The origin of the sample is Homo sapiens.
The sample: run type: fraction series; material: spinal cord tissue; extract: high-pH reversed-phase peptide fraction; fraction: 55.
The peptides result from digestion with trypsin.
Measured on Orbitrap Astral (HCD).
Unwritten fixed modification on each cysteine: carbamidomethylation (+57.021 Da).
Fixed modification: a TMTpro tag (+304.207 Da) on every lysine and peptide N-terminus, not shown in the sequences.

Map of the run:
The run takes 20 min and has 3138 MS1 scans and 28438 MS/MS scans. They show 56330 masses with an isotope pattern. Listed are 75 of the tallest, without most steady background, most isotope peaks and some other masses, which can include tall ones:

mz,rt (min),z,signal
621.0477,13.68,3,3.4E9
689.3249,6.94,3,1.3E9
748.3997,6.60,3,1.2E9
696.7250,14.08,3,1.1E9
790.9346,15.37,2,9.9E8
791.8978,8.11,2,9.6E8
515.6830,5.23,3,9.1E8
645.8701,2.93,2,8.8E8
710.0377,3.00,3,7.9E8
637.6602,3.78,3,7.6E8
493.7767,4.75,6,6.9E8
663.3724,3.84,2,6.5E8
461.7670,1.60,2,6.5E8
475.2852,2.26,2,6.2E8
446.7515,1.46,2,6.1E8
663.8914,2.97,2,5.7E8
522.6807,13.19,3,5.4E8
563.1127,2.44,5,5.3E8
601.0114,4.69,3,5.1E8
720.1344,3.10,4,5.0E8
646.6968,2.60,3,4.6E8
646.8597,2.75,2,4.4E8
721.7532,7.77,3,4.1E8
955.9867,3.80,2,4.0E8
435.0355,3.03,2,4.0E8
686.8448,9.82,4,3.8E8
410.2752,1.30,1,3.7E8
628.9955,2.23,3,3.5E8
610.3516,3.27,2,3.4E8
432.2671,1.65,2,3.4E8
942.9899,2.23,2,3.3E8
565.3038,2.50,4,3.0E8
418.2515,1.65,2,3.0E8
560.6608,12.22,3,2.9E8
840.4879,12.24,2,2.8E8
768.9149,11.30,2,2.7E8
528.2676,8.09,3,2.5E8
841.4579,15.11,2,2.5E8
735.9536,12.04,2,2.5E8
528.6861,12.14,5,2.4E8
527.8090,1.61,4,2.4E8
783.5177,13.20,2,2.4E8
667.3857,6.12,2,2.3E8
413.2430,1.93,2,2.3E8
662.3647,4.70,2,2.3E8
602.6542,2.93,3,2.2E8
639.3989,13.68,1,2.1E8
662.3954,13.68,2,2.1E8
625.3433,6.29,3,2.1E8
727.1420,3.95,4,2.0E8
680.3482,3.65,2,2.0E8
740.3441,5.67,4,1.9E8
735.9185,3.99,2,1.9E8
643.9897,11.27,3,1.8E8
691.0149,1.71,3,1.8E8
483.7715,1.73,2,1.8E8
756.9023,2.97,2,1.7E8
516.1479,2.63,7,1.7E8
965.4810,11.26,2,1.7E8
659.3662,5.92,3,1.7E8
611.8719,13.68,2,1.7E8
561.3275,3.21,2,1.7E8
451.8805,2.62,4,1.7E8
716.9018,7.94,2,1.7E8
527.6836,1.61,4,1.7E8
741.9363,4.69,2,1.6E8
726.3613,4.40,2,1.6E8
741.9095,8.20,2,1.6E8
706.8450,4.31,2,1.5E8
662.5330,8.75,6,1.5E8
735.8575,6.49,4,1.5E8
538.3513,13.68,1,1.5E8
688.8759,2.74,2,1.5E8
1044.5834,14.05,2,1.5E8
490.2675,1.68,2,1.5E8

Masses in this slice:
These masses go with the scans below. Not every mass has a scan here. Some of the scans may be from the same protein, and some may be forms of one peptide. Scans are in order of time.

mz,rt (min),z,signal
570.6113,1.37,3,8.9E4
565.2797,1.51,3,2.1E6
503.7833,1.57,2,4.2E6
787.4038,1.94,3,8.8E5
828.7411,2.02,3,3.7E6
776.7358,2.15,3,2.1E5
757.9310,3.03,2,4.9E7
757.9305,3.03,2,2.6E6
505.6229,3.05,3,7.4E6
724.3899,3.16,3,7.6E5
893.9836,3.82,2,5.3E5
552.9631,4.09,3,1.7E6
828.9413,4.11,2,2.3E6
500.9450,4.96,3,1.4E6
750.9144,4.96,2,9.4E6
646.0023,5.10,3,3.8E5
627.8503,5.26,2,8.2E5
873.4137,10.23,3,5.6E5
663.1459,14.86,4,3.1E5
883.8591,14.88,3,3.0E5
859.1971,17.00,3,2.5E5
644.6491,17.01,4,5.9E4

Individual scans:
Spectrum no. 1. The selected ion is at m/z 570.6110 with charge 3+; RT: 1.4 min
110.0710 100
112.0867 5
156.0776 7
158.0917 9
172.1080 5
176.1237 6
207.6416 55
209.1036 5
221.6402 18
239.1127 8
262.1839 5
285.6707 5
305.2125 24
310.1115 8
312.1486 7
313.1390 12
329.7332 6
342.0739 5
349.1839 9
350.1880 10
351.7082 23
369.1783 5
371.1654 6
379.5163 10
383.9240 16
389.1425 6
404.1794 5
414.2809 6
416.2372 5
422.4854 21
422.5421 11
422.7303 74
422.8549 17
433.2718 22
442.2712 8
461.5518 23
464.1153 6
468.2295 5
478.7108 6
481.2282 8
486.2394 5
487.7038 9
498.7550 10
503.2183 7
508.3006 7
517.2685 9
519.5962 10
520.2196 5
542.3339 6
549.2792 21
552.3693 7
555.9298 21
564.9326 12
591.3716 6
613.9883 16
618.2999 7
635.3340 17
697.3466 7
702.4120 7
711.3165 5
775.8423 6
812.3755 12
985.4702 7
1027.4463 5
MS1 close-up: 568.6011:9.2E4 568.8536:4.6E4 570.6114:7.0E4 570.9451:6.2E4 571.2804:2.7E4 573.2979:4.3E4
What it could be:
#1 SVGATNM[+15.9949]NEHSSR 0.60
Ion assignments:
110.0710 100 imm. H
112.0867 5 imm. R-NH3
156.0776 7 unknown
158.0917 9 y1-NH3
172.1080 5 unknown
176.1237 6 unknown
207.6416 55 unknown
209.1036 5 unknown
221.6402 18 unknown
239.1127 8 unknown
262.1839 5 unknown
285.6707 5 unknown
305.2125 24 tag ion
310.1115 8 unknown
312.1486 7 unknown
313.1390 12 unknown
329.7332 6 unknown
342.0739 5 unknown
349.1839 9 y3
350.1880 10 unknown
351.7082 23 unknown
369.1783 5 unknown
371.1654 6 unknown
379.5163 10 unknown
383.9240 16 unknown
389.1425 6 unknown
404.1794 5 unknown
414.2809 6 unknown
416.2372 5 unknown
422.4854 21 unknown
422.5421 11 unknown
422.7303 74 unknown
422.8549 17 unknown
433.2718 22 unknown
442.2712 8 unknown
461.5518 23 unknown
464.1153 6 unknown
468.2295 5 y4-H2O
478.7108 6 unknown
481.2282 8 unknown
486.2394 5 y4
487.7038 9 unknown
498.7550 10 unknown
503.2183 7 unknown
508.3006 7 unknown
517.2685 9 unknown
519.5962 10 unknown
520.2196 5 unknown
542.3339 6 unknown
549.2792 21 precursor-CH4SO^3
552.3693 7 unknown
555.9298 21 unknown
564.9326 12 precursor-NH3^3
591.3716 6 unknown
613.9883 16 unknown
618.2999 7 unknown
635.3340 17 unknown
697.3466 7 unknown
702.4120 7 b5-H2O
711.3165 5 y6-H2O
775.8423 6 unknown
812.3755 12 unknown
985.4702 7 unknown
1027.4463 5 unknown

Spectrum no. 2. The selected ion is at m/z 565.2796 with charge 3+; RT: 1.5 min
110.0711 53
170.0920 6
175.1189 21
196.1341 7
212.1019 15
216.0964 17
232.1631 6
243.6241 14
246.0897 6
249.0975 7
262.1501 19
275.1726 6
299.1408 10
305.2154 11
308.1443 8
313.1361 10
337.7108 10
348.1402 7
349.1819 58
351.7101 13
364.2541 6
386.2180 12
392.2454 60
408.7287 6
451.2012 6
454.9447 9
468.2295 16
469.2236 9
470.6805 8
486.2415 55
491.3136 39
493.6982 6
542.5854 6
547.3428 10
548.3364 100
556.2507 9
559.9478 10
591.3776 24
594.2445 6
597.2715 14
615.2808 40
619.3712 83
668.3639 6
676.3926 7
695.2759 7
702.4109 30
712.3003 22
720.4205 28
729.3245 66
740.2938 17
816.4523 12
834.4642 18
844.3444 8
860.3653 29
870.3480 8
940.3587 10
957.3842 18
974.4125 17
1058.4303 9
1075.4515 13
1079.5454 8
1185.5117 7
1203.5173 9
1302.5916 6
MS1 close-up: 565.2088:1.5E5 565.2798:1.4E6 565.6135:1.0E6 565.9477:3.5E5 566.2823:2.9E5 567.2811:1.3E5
What it could be:
#1 SVGATNMNEHSSR 0.99
Ion assignments:
110.0711 53 imm. H
170.0920 6 unknown
175.1189 21 y1
196.1341 7 unknown
212.1019 15 unknown
216.0964 17 int TN
232.1631 6 unknown
243.6241 14 y4^2
246.0897 6 int NM
249.0975 7 unknown
262.1501 19 y2
275.1726 6 unknown
299.1408 10 y5-H2O^2
305.2154 11 tag ion
308.1443 8 y5^2
313.1361 10 unknown
337.7108 10 unknown
348.1402 7 unknown
349.1819 58 y3
351.7101 13 unknown
364.2541 6 a1
386.2180 12 unknown
392.2454 60 b1
408.7287 6 unknown
451.2012 6 unknown
454.9447 9 unknown
468.2295 16 y4-H2O
469.2236 9 unknown
470.6805 8 unknown
486.2415 55 y4
491.3136 39 b2
493.6982 6 unknown
542.5854 6 unknown
547.3428 10 unknown
548.3364 100 b3
556.2507 9 unknown
559.9478 10 unknown
591.3776 24 a4
594.2445 6 unknown
597.2715 14 y5-H2O
615.2808 40 y5
619.3712 83 b4
668.3639 6 unknown
676.3926 7 unknown
695.2759 7 unknown
702.4109 30 b5-H2O
712.3003 22 y6-NH3
720.4205 28 b5
729.3245 66 y6
740.2938 17 unknown
816.4523 12 b6-H2O
834.4642 18 b6
844.3444 8 unknown
860.3653 29 y7
870.3480 8 unknown
940.3587 10 unknown
957.3842 18 y8-NH3
974.4125 17 y8
1058.4303 9 y9-NH3
1075.4515 13 y9
1079.5454 8 b8
1185.5117 7 y11-H2O
1203.5173 9 y11
1302.5916 6 y12

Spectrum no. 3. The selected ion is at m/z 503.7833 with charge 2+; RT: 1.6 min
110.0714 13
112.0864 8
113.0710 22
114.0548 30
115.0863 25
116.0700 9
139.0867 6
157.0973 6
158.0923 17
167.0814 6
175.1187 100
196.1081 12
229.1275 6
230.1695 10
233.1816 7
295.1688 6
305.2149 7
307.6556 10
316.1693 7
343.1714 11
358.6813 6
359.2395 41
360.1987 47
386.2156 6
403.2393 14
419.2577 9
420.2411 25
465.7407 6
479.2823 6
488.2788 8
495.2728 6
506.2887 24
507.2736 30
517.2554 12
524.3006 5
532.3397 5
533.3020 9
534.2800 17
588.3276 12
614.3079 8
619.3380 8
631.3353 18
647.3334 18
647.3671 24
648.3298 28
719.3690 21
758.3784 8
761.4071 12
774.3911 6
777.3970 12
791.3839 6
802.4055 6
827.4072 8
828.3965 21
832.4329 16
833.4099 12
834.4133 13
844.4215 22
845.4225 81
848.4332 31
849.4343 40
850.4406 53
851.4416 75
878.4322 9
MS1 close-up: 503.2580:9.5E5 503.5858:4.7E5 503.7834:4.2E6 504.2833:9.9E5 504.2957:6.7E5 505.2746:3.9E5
What it could be:
#1 GGLDNAR 0.95
Ion assignments:
110.0714 13 unknown
112.0864 8 imm. R-NH3
113.0710 22 unknown
114.0548 30 unknown
115.0863 25 unknown
116.0700 9 unknown
139.0867 6 unknown
157.0973 6 unknown
158.0923 17 y1-NH3
167.0814 6 unknown
175.1187 100 y1
196.1081 12 unknown
229.1275 6 y2-NH3
230.1695 10 unknown
233.1816 7 unknown
295.1688 6 unknown
305.2149 7 tag ion
307.6556 10 unknown
316.1693 7 unknown
343.1714 11 y3-NH3
358.6813 6 unknown
359.2395 41 unknown
360.1987 47 y3
386.2156 6 unknown
403.2393 14 unknown
419.2577 9 b2
420.2411 25 unknown
465.7407 6 unknown
479.2823 6 unknown
488.2788 8 unknown
495.2728 6 precursor-NH3^2
506.2887 24 unknown
507.2736 30 unknown
517.2554 12 unknown
524.3006 5 unknown
532.3397 5 b3
533.3020 9 unknown
534.2800 17 unknown
588.3276 12 unknown
614.3079 8 unknown
619.3380 8 unknown
631.3353 18 unknown
647.3334 18 unknown
647.3671 24 b4
648.3298 28 unknown
719.3690 21 unknown
758.3784 8 unknown
761.4071 12 b5
774.3911 6 unknown
777.3970 12 unknown
791.3839 6 unknown
802.4055 6 unknown
827.4072 8 unknown
828.3965 21 unknown
832.4329 16 unknown
833.4099 12 unknown
834.4133 13 unknown
844.4215 22 unknown
845.4225 81 unknown
848.4332 31 unknown
849.4343 40 unknown
850.4406 53 unknown
851.4416 75 unknown
878.4322 9 unknown

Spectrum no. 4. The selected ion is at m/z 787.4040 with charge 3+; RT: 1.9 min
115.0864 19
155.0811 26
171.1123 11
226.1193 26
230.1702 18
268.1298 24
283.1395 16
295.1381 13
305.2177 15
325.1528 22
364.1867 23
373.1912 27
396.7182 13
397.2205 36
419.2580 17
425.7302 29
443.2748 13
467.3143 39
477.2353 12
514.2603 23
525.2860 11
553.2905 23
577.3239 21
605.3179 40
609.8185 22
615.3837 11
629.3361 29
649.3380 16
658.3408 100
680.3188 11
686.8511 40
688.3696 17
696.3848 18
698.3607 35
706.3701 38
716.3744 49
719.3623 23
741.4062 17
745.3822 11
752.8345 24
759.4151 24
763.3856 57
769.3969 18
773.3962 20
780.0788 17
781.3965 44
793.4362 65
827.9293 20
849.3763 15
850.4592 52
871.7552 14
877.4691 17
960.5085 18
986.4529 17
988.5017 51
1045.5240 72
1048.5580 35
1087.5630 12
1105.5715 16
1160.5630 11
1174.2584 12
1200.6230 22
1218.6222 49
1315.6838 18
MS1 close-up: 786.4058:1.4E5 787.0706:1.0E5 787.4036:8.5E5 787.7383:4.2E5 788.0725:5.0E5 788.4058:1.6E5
What it could be:
#1 NGETGPQGPP[+15.9949]GPTGP[+15.9949]GGDK 0.75
Ion assignments:
115.0864 19 unknown
155.0811 26 int GP
171.1123 11 unknown
226.1193 26 int PQ
230.1702 18 unknown
268.1298 24 int GPP[+15.9949]
283.1395 16 int GPQ
295.1381 13 unknown
305.2177 15 unknown
325.1528 22 int GPP[+15.9949]G
364.1867 23 unknown
373.1912 27 unknown
396.7182 13 unknown
397.2205 36 y5^2
419.2580 17 b1
425.7302 29 y6^2
443.2748 13 unknown
467.3143 39 unknown
477.2353 12 unknown
514.2603 23 unknown
525.2860 11 unknown
553.2905 23 y9^2
577.3239 21 a3
605.3179 40 b3
609.8185 22 y10^2
615.3837 11 unknown
629.3361 29 unknown
649.3380 16 y11-H2O^2
658.3408 100 y11^2
680.3188 11 unknown
686.8511 40 y12^2
688.3696 17 b4-H2O
696.3848 18 unknown
698.3607 35 unknown
706.3701 38 b4
716.3744 49 unknown
719.3623 23 unknown
741.4062 17 unknown
745.3822 11 b5-H2O
752.8345 24 unknown
759.4151 24 unknown
763.3856 57 b5
769.3969 18 unknown
773.3962 20 unknown
780.0788 17 unknown
781.3965 44 precursor-H2O^3
793.4362 65 y5
827.9293 20 y15^2
849.3763 15 unknown
850.4592 52 y6
871.7552 14 unknown
877.4691 17 unknown
960.5085 18 a7
986.4529 17 unknown
988.5017 51 b7
1045.5240 72 b8
1048.5580 35 y8
1087.5630 12 y9-H2O
1105.5715 16 y9
1160.5630 11 unknown
1174.2584 12 unknown
1200.6230 22 y10-H2O
1218.6222 49 y10
1315.6838 18 y11

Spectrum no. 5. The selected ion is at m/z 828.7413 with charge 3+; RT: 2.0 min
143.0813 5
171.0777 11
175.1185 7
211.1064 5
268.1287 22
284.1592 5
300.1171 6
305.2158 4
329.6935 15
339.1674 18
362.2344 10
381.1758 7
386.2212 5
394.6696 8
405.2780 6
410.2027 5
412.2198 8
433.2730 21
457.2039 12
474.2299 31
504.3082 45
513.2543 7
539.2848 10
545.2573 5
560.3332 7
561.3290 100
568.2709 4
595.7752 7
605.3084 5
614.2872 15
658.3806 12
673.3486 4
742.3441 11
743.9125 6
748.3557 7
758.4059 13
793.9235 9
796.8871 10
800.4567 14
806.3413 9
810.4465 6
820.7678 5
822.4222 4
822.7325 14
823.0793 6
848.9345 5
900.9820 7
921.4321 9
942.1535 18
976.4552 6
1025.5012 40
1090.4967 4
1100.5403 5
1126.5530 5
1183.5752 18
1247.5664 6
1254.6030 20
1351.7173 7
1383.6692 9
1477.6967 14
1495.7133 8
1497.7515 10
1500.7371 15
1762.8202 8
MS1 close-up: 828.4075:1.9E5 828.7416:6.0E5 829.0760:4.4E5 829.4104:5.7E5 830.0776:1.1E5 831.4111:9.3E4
What it could be:
#1 GAAGPP[+15.9949]GPP[+15.9949]GAAGTP[+15.9949]GLQGM[+15.9949]P[+15.9949]GER 0.70
Ion assignments:
143.0813 5 int AA
171.0777 11 int P[+15.9949]G
175.1185 7 y1
211.1064 5 int PP[+15.9949]
268.1287 22 int GPP[+15.9949]
284.1592 5 int P[+15.9949]GL
300.1171 6 int P[+15.9949]GE
305.2158 4 tag ion
329.6935 15 unknown
339.1674 18 int AGPP[+15.9949]
362.2344 10 b1
381.1758 7 int P[+15.9949]GPP[+15.9949]
386.2212 5 unknown
394.6696 8 y7-H2O^2
405.2780 6 a2
410.2027 5 int PP[+15.9949]GAA
412.2198 8 int P[+15.9949]GLQ
433.2730 21 b2
457.2039 12 y4-NH3
474.2299 31 y4
504.3082 45 b3
513.2543 7 y10-CH4SO^2
539.2848 10 unknown
545.2573 5 y10^2
560.3332 7 unknown
561.3290 100 b4
568.2709 4 unknown
595.7752 7 y11^2
605.3084 5 unknown
614.2872 15 y6-CH4SO
658.3806 12 b5
673.3486 4 unknown
742.3441 11 y7-CH4SO
743.9125 6 unknown
748.3557 7 unknown
758.4059 13 unknown
793.9235 9 unknown
796.8871 10 unknown
800.4567 14 unknown
806.3413 9 y7
810.4465 6 b7-H2O
820.7678 5 unknown
822.4222 4 unknown
822.7325 14 precursor-H2O^3
823.0793 6 unknown
848.9345 5 unknown
900.9820 7 unknown
921.4321 9 unknown
942.1535 18 unknown
976.4552 6 y9
1025.5012 40 y10-CH4SO
1090.4967 4 unknown
1100.5403 5 unknown
1126.5530 5 y11-CH4SO
1183.5752 18 unknown
1247.5664 6 y12
1254.6030 20 y13-CH4SO
1351.7173 7 unknown
1383.6692 9 unknown
1477.6967 14 unknown
1495.7133 8 y16-CH4SO
1497.7515 10 unknown
1500.7371 15 unknown
1762.8202 8 y19-CH4SO

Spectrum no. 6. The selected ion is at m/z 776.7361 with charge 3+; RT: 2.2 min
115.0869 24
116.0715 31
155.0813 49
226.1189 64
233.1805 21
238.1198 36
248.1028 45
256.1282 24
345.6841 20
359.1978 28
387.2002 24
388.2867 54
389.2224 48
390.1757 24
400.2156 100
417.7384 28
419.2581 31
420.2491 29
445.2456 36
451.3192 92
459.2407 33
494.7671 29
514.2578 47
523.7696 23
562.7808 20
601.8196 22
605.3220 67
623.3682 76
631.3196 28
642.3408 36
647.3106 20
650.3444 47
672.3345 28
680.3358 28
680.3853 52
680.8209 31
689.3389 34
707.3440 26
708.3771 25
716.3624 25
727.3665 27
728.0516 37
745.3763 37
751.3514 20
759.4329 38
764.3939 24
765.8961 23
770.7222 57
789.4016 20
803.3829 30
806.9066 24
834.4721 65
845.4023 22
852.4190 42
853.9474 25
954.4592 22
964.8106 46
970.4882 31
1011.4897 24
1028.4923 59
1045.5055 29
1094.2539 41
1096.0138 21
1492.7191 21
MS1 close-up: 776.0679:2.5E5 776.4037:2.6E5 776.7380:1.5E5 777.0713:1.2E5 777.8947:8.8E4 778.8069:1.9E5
What it could be:
#1 NGETGPQGPPGPTGPGGDK 0.90
Ion assignments:
115.0869 24 unknown
116.0715 31 unknown
155.0813 49 unknown
226.1189 64 unknown
233.1805 21 unknown
238.1198 36 int TGP-H2O
248.1028 45 unknown
256.1282 24 int TGP
345.6841 20 unknown
359.1978 28 unknown
387.2002 24 unknown
388.2867 54 unknown
389.2224 48 y5^2
390.1757 24 unknown
400.2156 100 unknown
417.7384 28 y6^2
419.2581 31 b1
420.2491 29 unknown
445.2456 36 unknown
451.3192 92 y1
459.2407 33 unknown
494.7671 29 unknown
514.2578 47 unknown
523.7696 23 unknown
562.7808 20 unknown
601.8196 22 unknown
605.3220 67 b3
623.3682 76 y3
631.3196 28 unknown
642.3408 36 y11^2
647.3106 20 unknown
650.3444 47 unknown
672.3345 28 unknown
680.3358 28 unknown
680.3853 52 y4
680.8209 31 unknown
689.3389 34 b4-NH3
707.3440 26 unknown
708.3771 25 unknown
716.3624 25 unknown
727.3665 27 unknown
728.0516 37 unknown
745.3763 37 b5-H2O
751.3514 20 unknown
759.4329 38 y5-H2O
764.3939 24 unknown
765.8961 23 unknown
770.7222 57 precursor-H2O^3
789.4016 20 unknown
803.3829 30 unknown
806.9066 24 unknown
834.4721 65 y6
845.4023 22 unknown
852.4190 42 unknown
853.9474 25 y16-NH3^2
954.4592 22 unknown
964.8106 46 unknown
970.4882 31 b7-H2O
1011.4897 24 unknown
1028.4923 59 b8-NH3
1045.5055 29 b8
1094.2539 41 unknown
1096.0138 21 unknown
1492.7191 21 unknown

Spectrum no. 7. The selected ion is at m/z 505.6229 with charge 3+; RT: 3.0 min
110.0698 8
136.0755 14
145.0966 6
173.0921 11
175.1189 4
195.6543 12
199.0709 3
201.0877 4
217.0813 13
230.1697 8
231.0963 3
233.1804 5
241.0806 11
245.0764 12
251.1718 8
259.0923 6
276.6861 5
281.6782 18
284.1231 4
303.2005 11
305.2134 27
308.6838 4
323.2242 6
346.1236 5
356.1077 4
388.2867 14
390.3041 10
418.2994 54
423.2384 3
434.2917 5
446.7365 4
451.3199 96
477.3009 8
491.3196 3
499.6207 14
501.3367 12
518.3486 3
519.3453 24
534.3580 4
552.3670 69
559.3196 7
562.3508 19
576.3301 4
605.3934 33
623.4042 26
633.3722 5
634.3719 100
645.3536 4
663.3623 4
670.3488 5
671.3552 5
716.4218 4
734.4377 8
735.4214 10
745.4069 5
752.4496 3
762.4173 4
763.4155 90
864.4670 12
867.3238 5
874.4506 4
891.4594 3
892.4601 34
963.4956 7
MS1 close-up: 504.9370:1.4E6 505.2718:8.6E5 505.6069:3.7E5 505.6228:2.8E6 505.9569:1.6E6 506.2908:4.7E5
What it could be:
#1 ITDEEATK 0.99
Ion assignments:
110.0698 8 unknown
136.0755 14 unknown
145.0966 6 int AT-CO
173.0921 11 int AT
175.1189 4 unknown
195.6543 12 unknown
199.0709 3 int TD-H2O
201.0877 4 int EA
217.0813 13 int TD
230.1697 8 unknown
231.0963 3 int EE-CO
233.1804 5 unknown
241.0806 11 int EE-H2O
245.0764 12 int DE
251.1718 8 unknown
259.0923 6 int EE
276.6861 5 y2^2
281.6782 18 unknown
284.1231 4 unknown
303.2005 11 y3-H2O^2
305.2134 27 tag ion
308.6838 4 unknown
323.2242 6 unknown
346.1236 5 int TDE
356.1077 4 unknown
388.2867 14 unknown
390.3041 10 a1
418.2994 54 b1
423.2384 3 unknown
434.2917 5 y1-NH3
446.7365 4 unknown
451.3199 96 y1
477.3009 8 unknown
491.3196 3 unknown
499.6207 14 precursor-H2O^3
501.3367 12 b2-H2O
518.3486 3 unknown
519.3453 24 b2
534.3580 4 y2-H2O
552.3670 69 y2
559.3196 7 unknown
562.3508 19 unknown
576.3301 4 unknown
605.3934 33 y3-H2O
623.4042 26 y3
633.3722 5 unknown
634.3719 100 b3
645.3536 4 unknown
663.3623 4 unknown
670.3488 5 unknown
671.3552 5 unknown
716.4218 4 unknown
734.4377 8 y4-H2O
735.4214 10 y4-NH3
745.4069 5 b4-H2O
752.4496 3 y4
762.4173 4 unknown
763.4155 90 b4
864.4670 12 y5-NH3
867.3238 5 unknown
874.4506 4 b5-H2O
891.4594 3 unknown
892.4601 34 b5
963.4956 7 b6

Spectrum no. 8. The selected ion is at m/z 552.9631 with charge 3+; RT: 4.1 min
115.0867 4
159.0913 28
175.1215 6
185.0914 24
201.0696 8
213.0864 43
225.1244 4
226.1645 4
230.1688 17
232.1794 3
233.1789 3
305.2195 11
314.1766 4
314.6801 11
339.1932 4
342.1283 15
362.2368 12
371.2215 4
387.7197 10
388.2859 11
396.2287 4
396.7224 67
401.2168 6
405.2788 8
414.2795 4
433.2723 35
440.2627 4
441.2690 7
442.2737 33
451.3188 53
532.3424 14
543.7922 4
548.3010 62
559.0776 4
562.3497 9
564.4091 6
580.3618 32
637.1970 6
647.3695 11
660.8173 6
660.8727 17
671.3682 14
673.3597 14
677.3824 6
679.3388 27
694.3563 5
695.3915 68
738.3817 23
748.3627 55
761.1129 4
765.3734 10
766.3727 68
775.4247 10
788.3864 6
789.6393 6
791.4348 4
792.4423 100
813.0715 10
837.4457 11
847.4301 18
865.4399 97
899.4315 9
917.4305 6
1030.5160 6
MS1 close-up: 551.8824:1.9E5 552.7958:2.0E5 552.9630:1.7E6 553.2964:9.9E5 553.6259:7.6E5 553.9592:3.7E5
What it could be:
#1 GADMSVPDEK 0.99
Ion assignments:
115.0867 4 unknown
159.0913 28 unknown
175.1215 6 unknown
185.0914 24 int PD-CO
201.0696 8 unknown
213.0864 43 int PD
225.1244 4 unknown
226.1645 4 y1^2
230.1688 17 unknown
232.1794 3 unknown
233.1789 3 unknown
305.2195 11 unknown
314.1766 4 unknown
314.6801 11 unknown
339.1932 4 y3-H2O^2
342.1283 15 int PDE
362.2368 12 b1
371.2215 4 unknown
387.7197 10 y4-H2O^2
388.2859 11 unknown
396.2287 4 unknown
396.7224 67 y4^2
401.2168 6 unknown
405.2788 8 a2
414.2795 4 unknown
433.2723 35 b2
440.2627 4 unknown
441.2690 7 unknown
442.2737 33 unknown
451.3188 53 y1
532.3424 14 unknown
543.7922 4 unknown
548.3010 62 b3
559.0776 4 unknown
562.3497 9 y2-H2O
564.4091 6 unknown
580.3618 32 y2
637.1970 6 unknown
647.3695 11 unknown
660.8173 6 unknown
660.8727 17 unknown
671.3682 14 unknown
673.3597 14 unknown
677.3824 6 y3-H2O
679.3388 27 b4
694.3563 5 unknown
695.3915 68 y3
738.3817 23 a5
748.3627 55 b5-H2O
761.1129 4 unknown
765.3734 10 unknown
766.3727 68 b5
775.4247 10 y4-NH3
788.3864 6 unknown
789.6393 6 unknown
791.4348 4 unknown
792.4423 100 y4
813.0715 10 unknown
837.4457 11 a6
847.4301 18 b6-H2O
865.4399 97 b6
899.4315 9 unknown
917.4305 6 unknown
1030.5160 6 unknown

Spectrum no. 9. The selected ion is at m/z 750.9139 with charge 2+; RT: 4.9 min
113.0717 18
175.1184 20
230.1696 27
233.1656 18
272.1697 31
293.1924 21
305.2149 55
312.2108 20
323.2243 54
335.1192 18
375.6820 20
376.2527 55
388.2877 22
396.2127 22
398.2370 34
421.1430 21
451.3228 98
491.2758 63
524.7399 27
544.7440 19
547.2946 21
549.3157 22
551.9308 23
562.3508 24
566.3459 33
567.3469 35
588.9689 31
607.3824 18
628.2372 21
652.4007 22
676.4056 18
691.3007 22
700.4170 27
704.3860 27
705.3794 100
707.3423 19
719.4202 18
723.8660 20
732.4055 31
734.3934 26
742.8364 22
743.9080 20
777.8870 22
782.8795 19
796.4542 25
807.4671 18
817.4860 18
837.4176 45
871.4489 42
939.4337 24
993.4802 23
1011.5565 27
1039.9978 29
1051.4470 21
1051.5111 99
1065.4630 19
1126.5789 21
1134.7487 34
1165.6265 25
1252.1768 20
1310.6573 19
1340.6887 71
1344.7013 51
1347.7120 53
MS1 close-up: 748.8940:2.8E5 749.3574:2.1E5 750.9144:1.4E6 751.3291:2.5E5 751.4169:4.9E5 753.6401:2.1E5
What it could be:
#1 ADVDMVDK 0.99
Ion assignments:
113.0717 18 unknown
175.1184 20 unknown
230.1696 27 unknown
233.1656 18 unknown
272.1697 31 unknown
293.1924 21 unknown
305.2149 55 tag ion
312.2108 20 unknown
323.2243 54 unknown
335.1192 18 unknown
375.6820 20 unknown
376.2527 55 b1
388.2877 22 unknown
396.2127 22 unknown
398.2370 34 unknown
421.1430 21 unknown
451.3228 98 y1
491.2758 63 b2
524.7399 27 unknown
544.7440 19 unknown
547.2946 21 unknown
549.3157 22 y2-NH3
551.9308 23 unknown
562.3508 24 a3
566.3459 33 y2
567.3469 35 unknown
588.9689 31 unknown
607.3824 18 unknown
628.2372 21 unknown
652.4007 22 unknown
676.4056 18 unknown
691.3007 22 unknown
700.4170 27 unknown
704.3860 27 unknown
705.3794 100 b4
707.3423 19 unknown
719.4202 18 unknown
723.8660 20 unknown
732.4055 31 unknown
734.3934 26 unknown
742.8364 22 unknown
743.9080 20 unknown
777.8870 22 unknown
782.8795 19 unknown
796.4542 25 y4
807.4671 18 unknown
817.4860 18 unknown
837.4176 45 unknown
871.4489 42 unknown
939.4337 24 unknown
993.4802 23 unknown
1011.5565 27 unknown
1039.9978 29 unknown
1051.4470 21 unknown
1051.5111 99 unknown
1065.4630 19 unknown
1126.5789 21 unknown
1134.7487 34 unknown
1165.6265 25 unknown
1252.1768 20 unknown
1310.6573 19 unknown
1340.6887 71 unknown
1344.7013 51 unknown
1347.7120 53 unknown

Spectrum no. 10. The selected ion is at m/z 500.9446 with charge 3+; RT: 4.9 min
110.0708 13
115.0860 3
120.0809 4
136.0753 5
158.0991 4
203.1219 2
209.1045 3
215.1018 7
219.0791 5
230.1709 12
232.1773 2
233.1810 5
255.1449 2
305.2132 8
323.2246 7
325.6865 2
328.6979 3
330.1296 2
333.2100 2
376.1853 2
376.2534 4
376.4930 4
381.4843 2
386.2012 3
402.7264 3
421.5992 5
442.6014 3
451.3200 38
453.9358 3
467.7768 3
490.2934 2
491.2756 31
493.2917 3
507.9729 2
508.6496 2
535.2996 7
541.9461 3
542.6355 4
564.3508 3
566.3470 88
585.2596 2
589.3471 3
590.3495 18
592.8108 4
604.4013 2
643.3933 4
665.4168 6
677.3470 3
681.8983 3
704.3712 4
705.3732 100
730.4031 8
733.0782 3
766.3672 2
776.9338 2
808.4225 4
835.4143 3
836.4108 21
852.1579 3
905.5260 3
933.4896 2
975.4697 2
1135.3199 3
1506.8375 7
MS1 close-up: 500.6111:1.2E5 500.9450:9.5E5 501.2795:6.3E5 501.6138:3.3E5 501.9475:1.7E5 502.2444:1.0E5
The same neutral mass as scan 9, in a different charge state and at about the same time. The peaks in common include scan 9's b1, b2, b4, y1 and y2.
What it could be:
#1 ADVDMVDK 0.99
Ion assignments:
110.0708 13 unknown
115.0860 3 unknown
120.0809 4 unknown
136.0753 5 unknown
158.0991 4 unknown
203.1219 2 unknown
209.1045 3 unknown
215.1018 7 int DV
219.0791 5 unknown
230.1709 12 unknown
232.1773 2 unknown
233.1810 5 unknown
255.1449 2 unknown
305.2132 8 tag ion
323.2246 7 unknown
325.6865 2 unknown
328.6979 3 unknown
330.1296 2 int DVD
333.2100 2 y3^2
376.1853 2 unknown
376.2534 4 b1
376.4930 4 unknown
381.4843 2 unknown
386.2012 3 unknown
402.7264 3 unknown
421.5992 5 unknown
442.6014 3 unknown
451.3200 38 y1
453.9358 3 unknown
467.7768 3 unknown
490.2934 2 unknown
491.2756 31 b2
493.2917 3 unknown
507.9729 2 unknown
508.6496 2 unknown
535.2996 7 unknown
541.9461 3 unknown
542.6355 4 unknown
564.3508 3 unknown
566.3470 88 y2
585.2596 2 unknown
589.3471 3 unknown
590.3495 18 b3
592.8108 4 unknown
604.4013 2 unknown
643.3933 4 unknown
665.4168 6 y3
677.3470 3 unknown
681.8983 3 unknown
704.3712 4 unknown
705.3732 100 b4
730.4031 8 unknown
733.0782 3 unknown
766.3672 2 unknown
776.9338 2 unknown
808.4225 4 a5
835.4143 3 unknown
836.4108 21 b5
852.1579 3 unknown
905.5260 3 unknown
933.4896 2 unknown
975.4697 2 unknown
1135.3199 3 unknown
1506.8375 7 unknown

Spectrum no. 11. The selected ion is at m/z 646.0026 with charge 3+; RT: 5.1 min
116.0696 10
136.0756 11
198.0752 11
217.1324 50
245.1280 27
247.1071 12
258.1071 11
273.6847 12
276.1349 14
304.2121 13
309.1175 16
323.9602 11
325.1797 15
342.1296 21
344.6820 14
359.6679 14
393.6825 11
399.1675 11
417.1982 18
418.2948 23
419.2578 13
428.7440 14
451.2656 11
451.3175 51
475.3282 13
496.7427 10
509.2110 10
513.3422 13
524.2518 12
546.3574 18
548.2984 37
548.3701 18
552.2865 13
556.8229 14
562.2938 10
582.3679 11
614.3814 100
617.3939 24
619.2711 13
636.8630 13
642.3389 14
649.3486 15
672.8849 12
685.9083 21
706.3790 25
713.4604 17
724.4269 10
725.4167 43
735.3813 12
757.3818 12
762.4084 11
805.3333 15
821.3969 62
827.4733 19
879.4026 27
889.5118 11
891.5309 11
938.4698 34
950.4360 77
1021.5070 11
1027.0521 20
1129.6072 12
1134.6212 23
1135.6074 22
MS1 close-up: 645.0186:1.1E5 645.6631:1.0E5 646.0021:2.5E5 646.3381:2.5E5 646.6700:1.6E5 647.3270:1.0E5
What it could be:
#1 NETGDEPFQYK 0.99
Ion assignments:
116.0696 10 unknown
136.0756 11 imm. Y
198.0752 11 unknown
217.1324 50 unknown
245.1280 27 unknown
247.1071 12 unknown
258.1071 11 unknown
273.6847 12 unknown
276.1349 14 unknown
304.2121 13 unknown
309.1175 16 unknown
323.9602 11 unknown
325.1797 15 unknown
342.1296 21 int DEP
344.6820 14 unknown
359.6679 14 unknown
393.6825 11 unknown
399.1675 11 unknown
417.1982 18 unknown
418.2948 23 unknown
419.2578 13 b1
428.7440 14 unknown
451.2656 11 unknown
451.3175 51 y1
475.3282 13 unknown
496.7427 10 unknown
509.2110 10 unknown
513.3422 13 unknown
524.2518 12 unknown
546.3574 18 unknown
548.2984 37 b2
548.3701 18 unknown
552.2865 13 unknown
556.8229 14 unknown
562.2938 10 unknown
582.3679 11 unknown
614.3814 100 y2
617.3939 24 unknown
619.2711 13 unknown
636.8630 13 unknown
642.3389 14 unknown
649.3486 15 b3
672.8849 12 unknown
685.9083 21 unknown
706.3790 25 b4
713.4604 17 unknown
724.4269 10 y3-H2O
725.4167 43 y3-NH3
735.3813 12 unknown
757.3818 12 unknown
762.4084 11 unknown
805.3333 15 unknown
821.3969 62 b5
827.4733 19 unknown
879.4026 27 unknown
889.5118 11 y4
891.5309 11 unknown
938.4698 34 unknown
950.4360 77 b6
1021.5070 11 unknown
1027.0521 20 unknown
1129.6072 12 unknown
1134.6212 23 unknown
1135.6074 22 unknown

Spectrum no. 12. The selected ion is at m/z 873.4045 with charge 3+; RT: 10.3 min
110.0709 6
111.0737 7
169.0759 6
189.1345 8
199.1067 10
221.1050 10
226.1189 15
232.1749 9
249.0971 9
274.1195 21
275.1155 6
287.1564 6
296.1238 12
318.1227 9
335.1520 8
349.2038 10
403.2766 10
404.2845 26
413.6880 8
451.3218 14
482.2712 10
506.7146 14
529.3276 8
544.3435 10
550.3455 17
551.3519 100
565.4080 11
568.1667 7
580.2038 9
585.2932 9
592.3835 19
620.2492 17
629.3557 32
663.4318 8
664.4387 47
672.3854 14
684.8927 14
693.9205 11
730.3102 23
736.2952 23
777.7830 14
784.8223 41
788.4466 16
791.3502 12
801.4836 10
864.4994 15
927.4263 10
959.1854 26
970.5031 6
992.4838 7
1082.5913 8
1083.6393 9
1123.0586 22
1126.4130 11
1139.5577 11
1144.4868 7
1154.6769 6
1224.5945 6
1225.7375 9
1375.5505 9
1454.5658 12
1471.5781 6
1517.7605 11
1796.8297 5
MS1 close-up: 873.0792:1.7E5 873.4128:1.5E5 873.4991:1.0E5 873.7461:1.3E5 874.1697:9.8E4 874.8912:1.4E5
What it could be:
#1 VFIPECPPDDDWEEHLCR 0.90
Ion assignments:
110.0709 6 imm. H
111.0737 7 unknown
169.0759 6 unknown
189.1345 8 unknown
199.1067 10 unknown
221.1050 10 unknown
226.1189 15 unknown
232.1749 9 unknown
249.0971 9 unknown
274.1195 21 unknown
275.1155 6 unknown
287.1564 6 unknown
296.1238 12 unknown
318.1227 9 y2-NH3
335.1520 8 y2
349.2038 10 unknown
403.2766 10 unknown
404.2845 26 b1
413.6880 8 unknown
451.3218 14 unknown
482.2712 10 unknown
506.7146 14 y7-NH3^2
529.3276 8 unknown
544.3435 10 unknown
550.3455 17 unknown
551.3519 100 b2
565.4080 11 unknown
568.1667 7 unknown
580.2038 9 unknown
585.2932 9 y4
592.3835 19 unknown
620.2492 17 unknown
629.3557 32 unknown
663.4318 8 unknown
664.4387 47 b3
672.3854 14 unknown
684.8927 14 unknown
693.9205 11 unknown
730.3102 23 unknown
736.2952 23 y11^2
777.7830 14 unknown
784.8223 41 y12^2
788.4466 16 unknown
791.3502 12 unknown
801.4836 10 unknown
864.4994 15 unknown
927.4263 10 unknown
959.1854 26 unknown
970.5031 6 unknown
992.4838 7 unknown
1082.5913 8 unknown
1083.6393 9 unknown
1123.0586 22 unknown
1126.4130 11 unknown
1139.5577 11 unknown
1144.4868 7 y8
1154.6769 6 unknown
1224.5945 6 unknown
1225.7375 9 unknown
1375.5505 9 unknown
1454.5658 12 y11-NH3
1471.5781 6 y11
1517.7605 11 unknown
1796.8297 5 unknown

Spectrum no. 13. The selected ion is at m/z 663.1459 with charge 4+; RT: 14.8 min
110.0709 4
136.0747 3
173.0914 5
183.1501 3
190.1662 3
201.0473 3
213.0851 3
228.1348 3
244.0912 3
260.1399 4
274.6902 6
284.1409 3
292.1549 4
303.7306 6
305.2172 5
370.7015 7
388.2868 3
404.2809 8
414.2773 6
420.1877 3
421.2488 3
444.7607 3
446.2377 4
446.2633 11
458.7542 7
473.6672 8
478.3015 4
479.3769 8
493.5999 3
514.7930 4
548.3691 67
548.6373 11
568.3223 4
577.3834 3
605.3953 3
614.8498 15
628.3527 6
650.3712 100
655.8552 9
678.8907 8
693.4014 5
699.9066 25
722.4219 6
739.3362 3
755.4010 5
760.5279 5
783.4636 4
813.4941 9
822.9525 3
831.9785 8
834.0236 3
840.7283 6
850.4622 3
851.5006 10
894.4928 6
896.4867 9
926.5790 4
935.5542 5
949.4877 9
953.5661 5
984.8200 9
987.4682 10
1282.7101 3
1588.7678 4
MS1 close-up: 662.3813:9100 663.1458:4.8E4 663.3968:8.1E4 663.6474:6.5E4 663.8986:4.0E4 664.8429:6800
What it could be:
#1 VHLEGIFQAVYTAGVVLPK 0.99
Ion assignments:
110.0709 4 imm. H
136.0747 3 imm. Y
173.0914 5 int TA
183.1501 3 unknown
190.1662 3 unknown
201.0473 3 unknown
213.0851 3 unknown
228.1348 3 int AGV
244.0912 3 unknown
260.1399 4 unknown
274.6902 6 y2^2
284.1409 3 unknown
292.1549 4 unknown
303.7306 6 unknown
305.2172 5 unknown
370.7015 7 unknown
388.2868 3 unknown
404.2809 8 b1
414.2773 6 unknown
420.1877 3 unknown
421.2488 3 unknown
444.7607 3 unknown
446.2377 4 int GIFQ
446.2633 11 unknown
458.7542 7 unknown
473.6672 8 unknown
478.3015 4 unknown
479.3769 8 unknown
493.5999 3 unknown
514.7930 4 unknown
548.3691 67 y2
548.6373 11 unknown
568.3223 4 unknown
577.3834 3 unknown
605.3953 3 unknown
614.8498 15 b8^2
628.3527 6 unknown
650.3712 100 b9^2
655.8552 9 unknown
678.8907 8 unknown
693.4014 5 unknown
699.9066 25 b10^2
722.4219 6 unknown
739.3362 3 unknown
755.4010 5 unknown
760.5279 5 y4
783.4636 4 b4
813.4941 9 unknown
822.9525 3 b12-H2O^2
831.9785 8 unknown
834.0236 3 unknown
840.7283 6 unknown
850.4622 3 unknown
851.5006 10 unknown
894.4928 6 unknown
896.4867 9 unknown
926.5790 4 unknown
935.5542 5 b6-H2O
949.4877 9 unknown
953.5661 5 b6
984.8200 9 unknown
987.4682 10 unknown
1282.7101 3 b9-NH3
1588.7678 4 unknown

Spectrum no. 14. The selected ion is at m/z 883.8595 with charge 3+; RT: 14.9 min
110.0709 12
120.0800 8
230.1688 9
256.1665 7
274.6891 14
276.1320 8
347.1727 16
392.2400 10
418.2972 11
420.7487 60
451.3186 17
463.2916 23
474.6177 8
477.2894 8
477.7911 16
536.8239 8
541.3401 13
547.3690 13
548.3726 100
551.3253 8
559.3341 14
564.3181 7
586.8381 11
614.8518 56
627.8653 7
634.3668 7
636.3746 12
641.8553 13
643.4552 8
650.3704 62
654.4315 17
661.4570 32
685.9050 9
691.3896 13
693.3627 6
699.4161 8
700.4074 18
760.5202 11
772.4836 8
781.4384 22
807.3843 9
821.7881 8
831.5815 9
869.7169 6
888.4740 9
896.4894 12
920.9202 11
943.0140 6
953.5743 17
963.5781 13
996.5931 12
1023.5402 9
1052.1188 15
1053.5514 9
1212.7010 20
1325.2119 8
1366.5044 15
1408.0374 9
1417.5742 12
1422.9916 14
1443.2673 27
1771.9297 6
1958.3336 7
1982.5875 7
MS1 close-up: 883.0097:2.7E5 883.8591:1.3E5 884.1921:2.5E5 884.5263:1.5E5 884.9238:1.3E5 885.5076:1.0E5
The same neutral mass as scan 13, at another charge and at about the same time. The peaks in common include that scan's b6, b8^2, b9^2, y2, y2^2 and y4.
What it could be:
#1 VHLEGIFQAVYTAGVVLPK 0.99
Ion assignments:
110.0709 12 imm. H
120.0800 8 imm. F
230.1688 9 unknown
256.1665 7 int GVV
274.6891 14 y2^2
276.1320 8 int FQ
347.1727 16 int FQA
392.2400 10 b4^2
418.2972 11 unknown
420.7487 60 b5^2
451.3186 17 y1
463.2916 23 unknown
474.6177 8 unknown
477.2894 8 b6^2
477.7911 16 unknown
536.8239 8 unknown
541.3401 13 b2
547.3690 13 unknown
548.3726 100 y2
551.3253 8 unknown
559.3341 14 unknown
564.3181 7 unknown
586.8381 11 unknown
614.8518 56 b8^2
627.8653 7 unknown
634.3668 7 unknown
636.3746 12 unknown
641.8553 13 b9-NH3^2
643.4552 8 unknown
650.3704 62 b9^2
654.4315 17 b3
661.4570 32 y3
685.9050 9 unknown
691.3896 13 b10-NH3^2
693.3627 6 unknown
699.4161 8 unknown
700.4074 18 unknown
760.5202 11 y4
772.4836 8 unknown
781.4384 22 b11^2
807.3843 9 unknown
821.7881 8 unknown
831.5815 9 unknown
869.7169 6 unknown
888.4740 9 unknown
896.4894 12 unknown
920.9202 11 unknown
943.0140 6 unknown
953.5743 17 b6
963.5781 13 unknown
996.5931 12 unknown
1023.5402 9 unknown
1052.1188 15 unknown
1053.5514 9 unknown
1212.7010 20 unknown
1325.2119 8 unknown
1366.5044 15 unknown
1408.0374 9 unknown
1417.5742 12 unknown
1422.9916 14 unknown
1443.2673 27 unknown
1771.9297 6 unknown
1958.3336 7 unknown
1982.5875 7 unknown

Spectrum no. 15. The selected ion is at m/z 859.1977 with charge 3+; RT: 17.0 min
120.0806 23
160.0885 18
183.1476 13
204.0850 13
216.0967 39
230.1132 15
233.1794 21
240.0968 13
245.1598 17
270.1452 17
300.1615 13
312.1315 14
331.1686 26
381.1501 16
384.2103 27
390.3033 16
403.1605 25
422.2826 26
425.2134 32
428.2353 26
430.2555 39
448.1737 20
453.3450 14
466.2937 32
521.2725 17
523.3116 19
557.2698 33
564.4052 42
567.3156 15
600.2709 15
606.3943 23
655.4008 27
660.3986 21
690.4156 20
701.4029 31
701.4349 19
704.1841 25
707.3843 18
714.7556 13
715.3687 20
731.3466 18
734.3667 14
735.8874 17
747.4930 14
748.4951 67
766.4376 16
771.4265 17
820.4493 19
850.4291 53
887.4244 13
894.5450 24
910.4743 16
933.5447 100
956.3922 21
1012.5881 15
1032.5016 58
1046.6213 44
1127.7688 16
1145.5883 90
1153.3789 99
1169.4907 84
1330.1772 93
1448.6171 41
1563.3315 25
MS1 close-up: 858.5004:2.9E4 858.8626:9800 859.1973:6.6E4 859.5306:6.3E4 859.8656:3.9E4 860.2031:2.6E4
What it could be:
#1 ELCLLLLNQSLLLPSLK 0.90
Ion assignments:
120.0806 23 unknown
160.0885 18 unknown
183.1476 13 unknown
204.0850 13 unknown
216.0967 39 unknown
230.1132 15 unknown
233.1794 21 unknown
240.0968 13 unknown
245.1598 17 unknown
270.1452 17 unknown
300.1615 13 unknown
312.1315 14 unknown
331.1686 26 unknown
381.1501 16 unknown
384.2103 27 unknown
390.3033 16 unknown
403.1605 25 unknown
422.2826 26 y5-H2O^2
425.2134 32 unknown
428.2353 26 unknown
430.2555 39 unknown
448.1737 20 unknown
453.3450 14 unknown
466.2937 32 unknown
521.2725 17 unknown
523.3116 19 unknown
557.2698 33 unknown
564.4052 42 y2
567.3156 15 unknown
600.2709 15 unknown
606.3943 23 unknown
655.4008 27 unknown
660.3986 21 unknown
690.4156 20 unknown
701.4029 31 unknown
701.4349 19 unknown
704.1841 25 unknown
707.3843 18 b3
714.7556 13 unknown
715.3687 20 unknown
731.3466 18 unknown
734.3667 14 unknown
735.8874 17 unknown
747.4930 14 unknown
748.4951 67 y4
766.4376 16 unknown
771.4265 17 unknown
820.4493 19 b4
850.4291 53 unknown
887.4244 13 unknown
894.5450 24 unknown
910.4743 16 unknown
933.5447 100 b5
956.3922 21 unknown
1012.5881 15 unknown
1032.5016 58 unknown
1046.6213 44 b6
1127.7688 16 unknown
1145.5883 90 unknown
1153.3789 99 unknown
1169.4907 84 unknown
1330.1772 93 unknown
1448.6171 41 unknown
1563.3315 25 unknown

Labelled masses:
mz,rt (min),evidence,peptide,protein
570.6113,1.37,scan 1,SVGATNM[+15.9949]NEHSSR (uncertain),"KIF3A (or a close relative), if the peptide is right"
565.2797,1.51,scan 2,SVGATNMNEHSSR,KIF3A (or a close relative)
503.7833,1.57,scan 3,GGLDNAR,GLUL
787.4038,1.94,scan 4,NGETGPQGPP[+15.9949]GPTGP[+15.9949]GGDK (uncertain),"COL3A1, if the peptide is right"
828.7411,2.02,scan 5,GAAGPP[+15.9949]GPP[+15.9949]GAAGTP[+15.9949]GLQGM[+15.9949]P[+15.9949]GER (uncertain),"COL3A1, if the peptide is right"
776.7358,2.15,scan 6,NGETGPQGPPGPTGPGGDK,COL3A1
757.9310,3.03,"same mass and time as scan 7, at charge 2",ITDEEATK,PFKM
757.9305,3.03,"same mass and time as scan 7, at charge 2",ITDEEATK,PFKM
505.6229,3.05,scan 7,ITDEEATK,PFKM
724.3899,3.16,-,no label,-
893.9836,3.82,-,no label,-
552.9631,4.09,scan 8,GADMSVPDEK,ANKFY1
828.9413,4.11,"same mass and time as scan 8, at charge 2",GADMSVPDEK,ANKFY1
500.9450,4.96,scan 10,ADVDMVDK,ANKFY1
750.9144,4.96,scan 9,ADVDMVDK,ANKFY1
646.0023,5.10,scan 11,NETGDEPFQYK,GLUL
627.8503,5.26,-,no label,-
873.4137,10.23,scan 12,VFIPECPPDDDWEEHLCR,PFKM
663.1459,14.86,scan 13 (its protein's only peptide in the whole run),VHLEGIFQAVYTAGVVLPK,NMT1 (rests on one peptide)
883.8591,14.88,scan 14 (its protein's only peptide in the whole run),VHLEGIFQAVYTAGVVLPK,NMT1 (rests on one peptide)
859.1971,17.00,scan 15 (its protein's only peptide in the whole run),ELCLLLLNQSLLLPSLK,NBAS (rests on one peptide)
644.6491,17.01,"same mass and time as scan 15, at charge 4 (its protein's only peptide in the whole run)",ELCLLLLNQSLLLPSLK,NBAS (rests on one peptide)

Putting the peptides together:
- Scans 3 and 11: 2 peptides of Glutamine synthetase (GLUL, P15104). These scans cover residues 292-298 and 362-372 of its 373 residues.
- Scans 7 and 12: 2 peptides of ATP-dependent 6-phosphofructokinase, muscle type (PFKM, P08237). These scans cover residues 145-152 and 228-245 of its 780 residues.
- Scans 8, 9 and 10: 2 peptides of Rabankyrin-5 (ANKFY1, Q9P2R3). These scans cover residues 280-287 and 678-687 of its 1169 residues.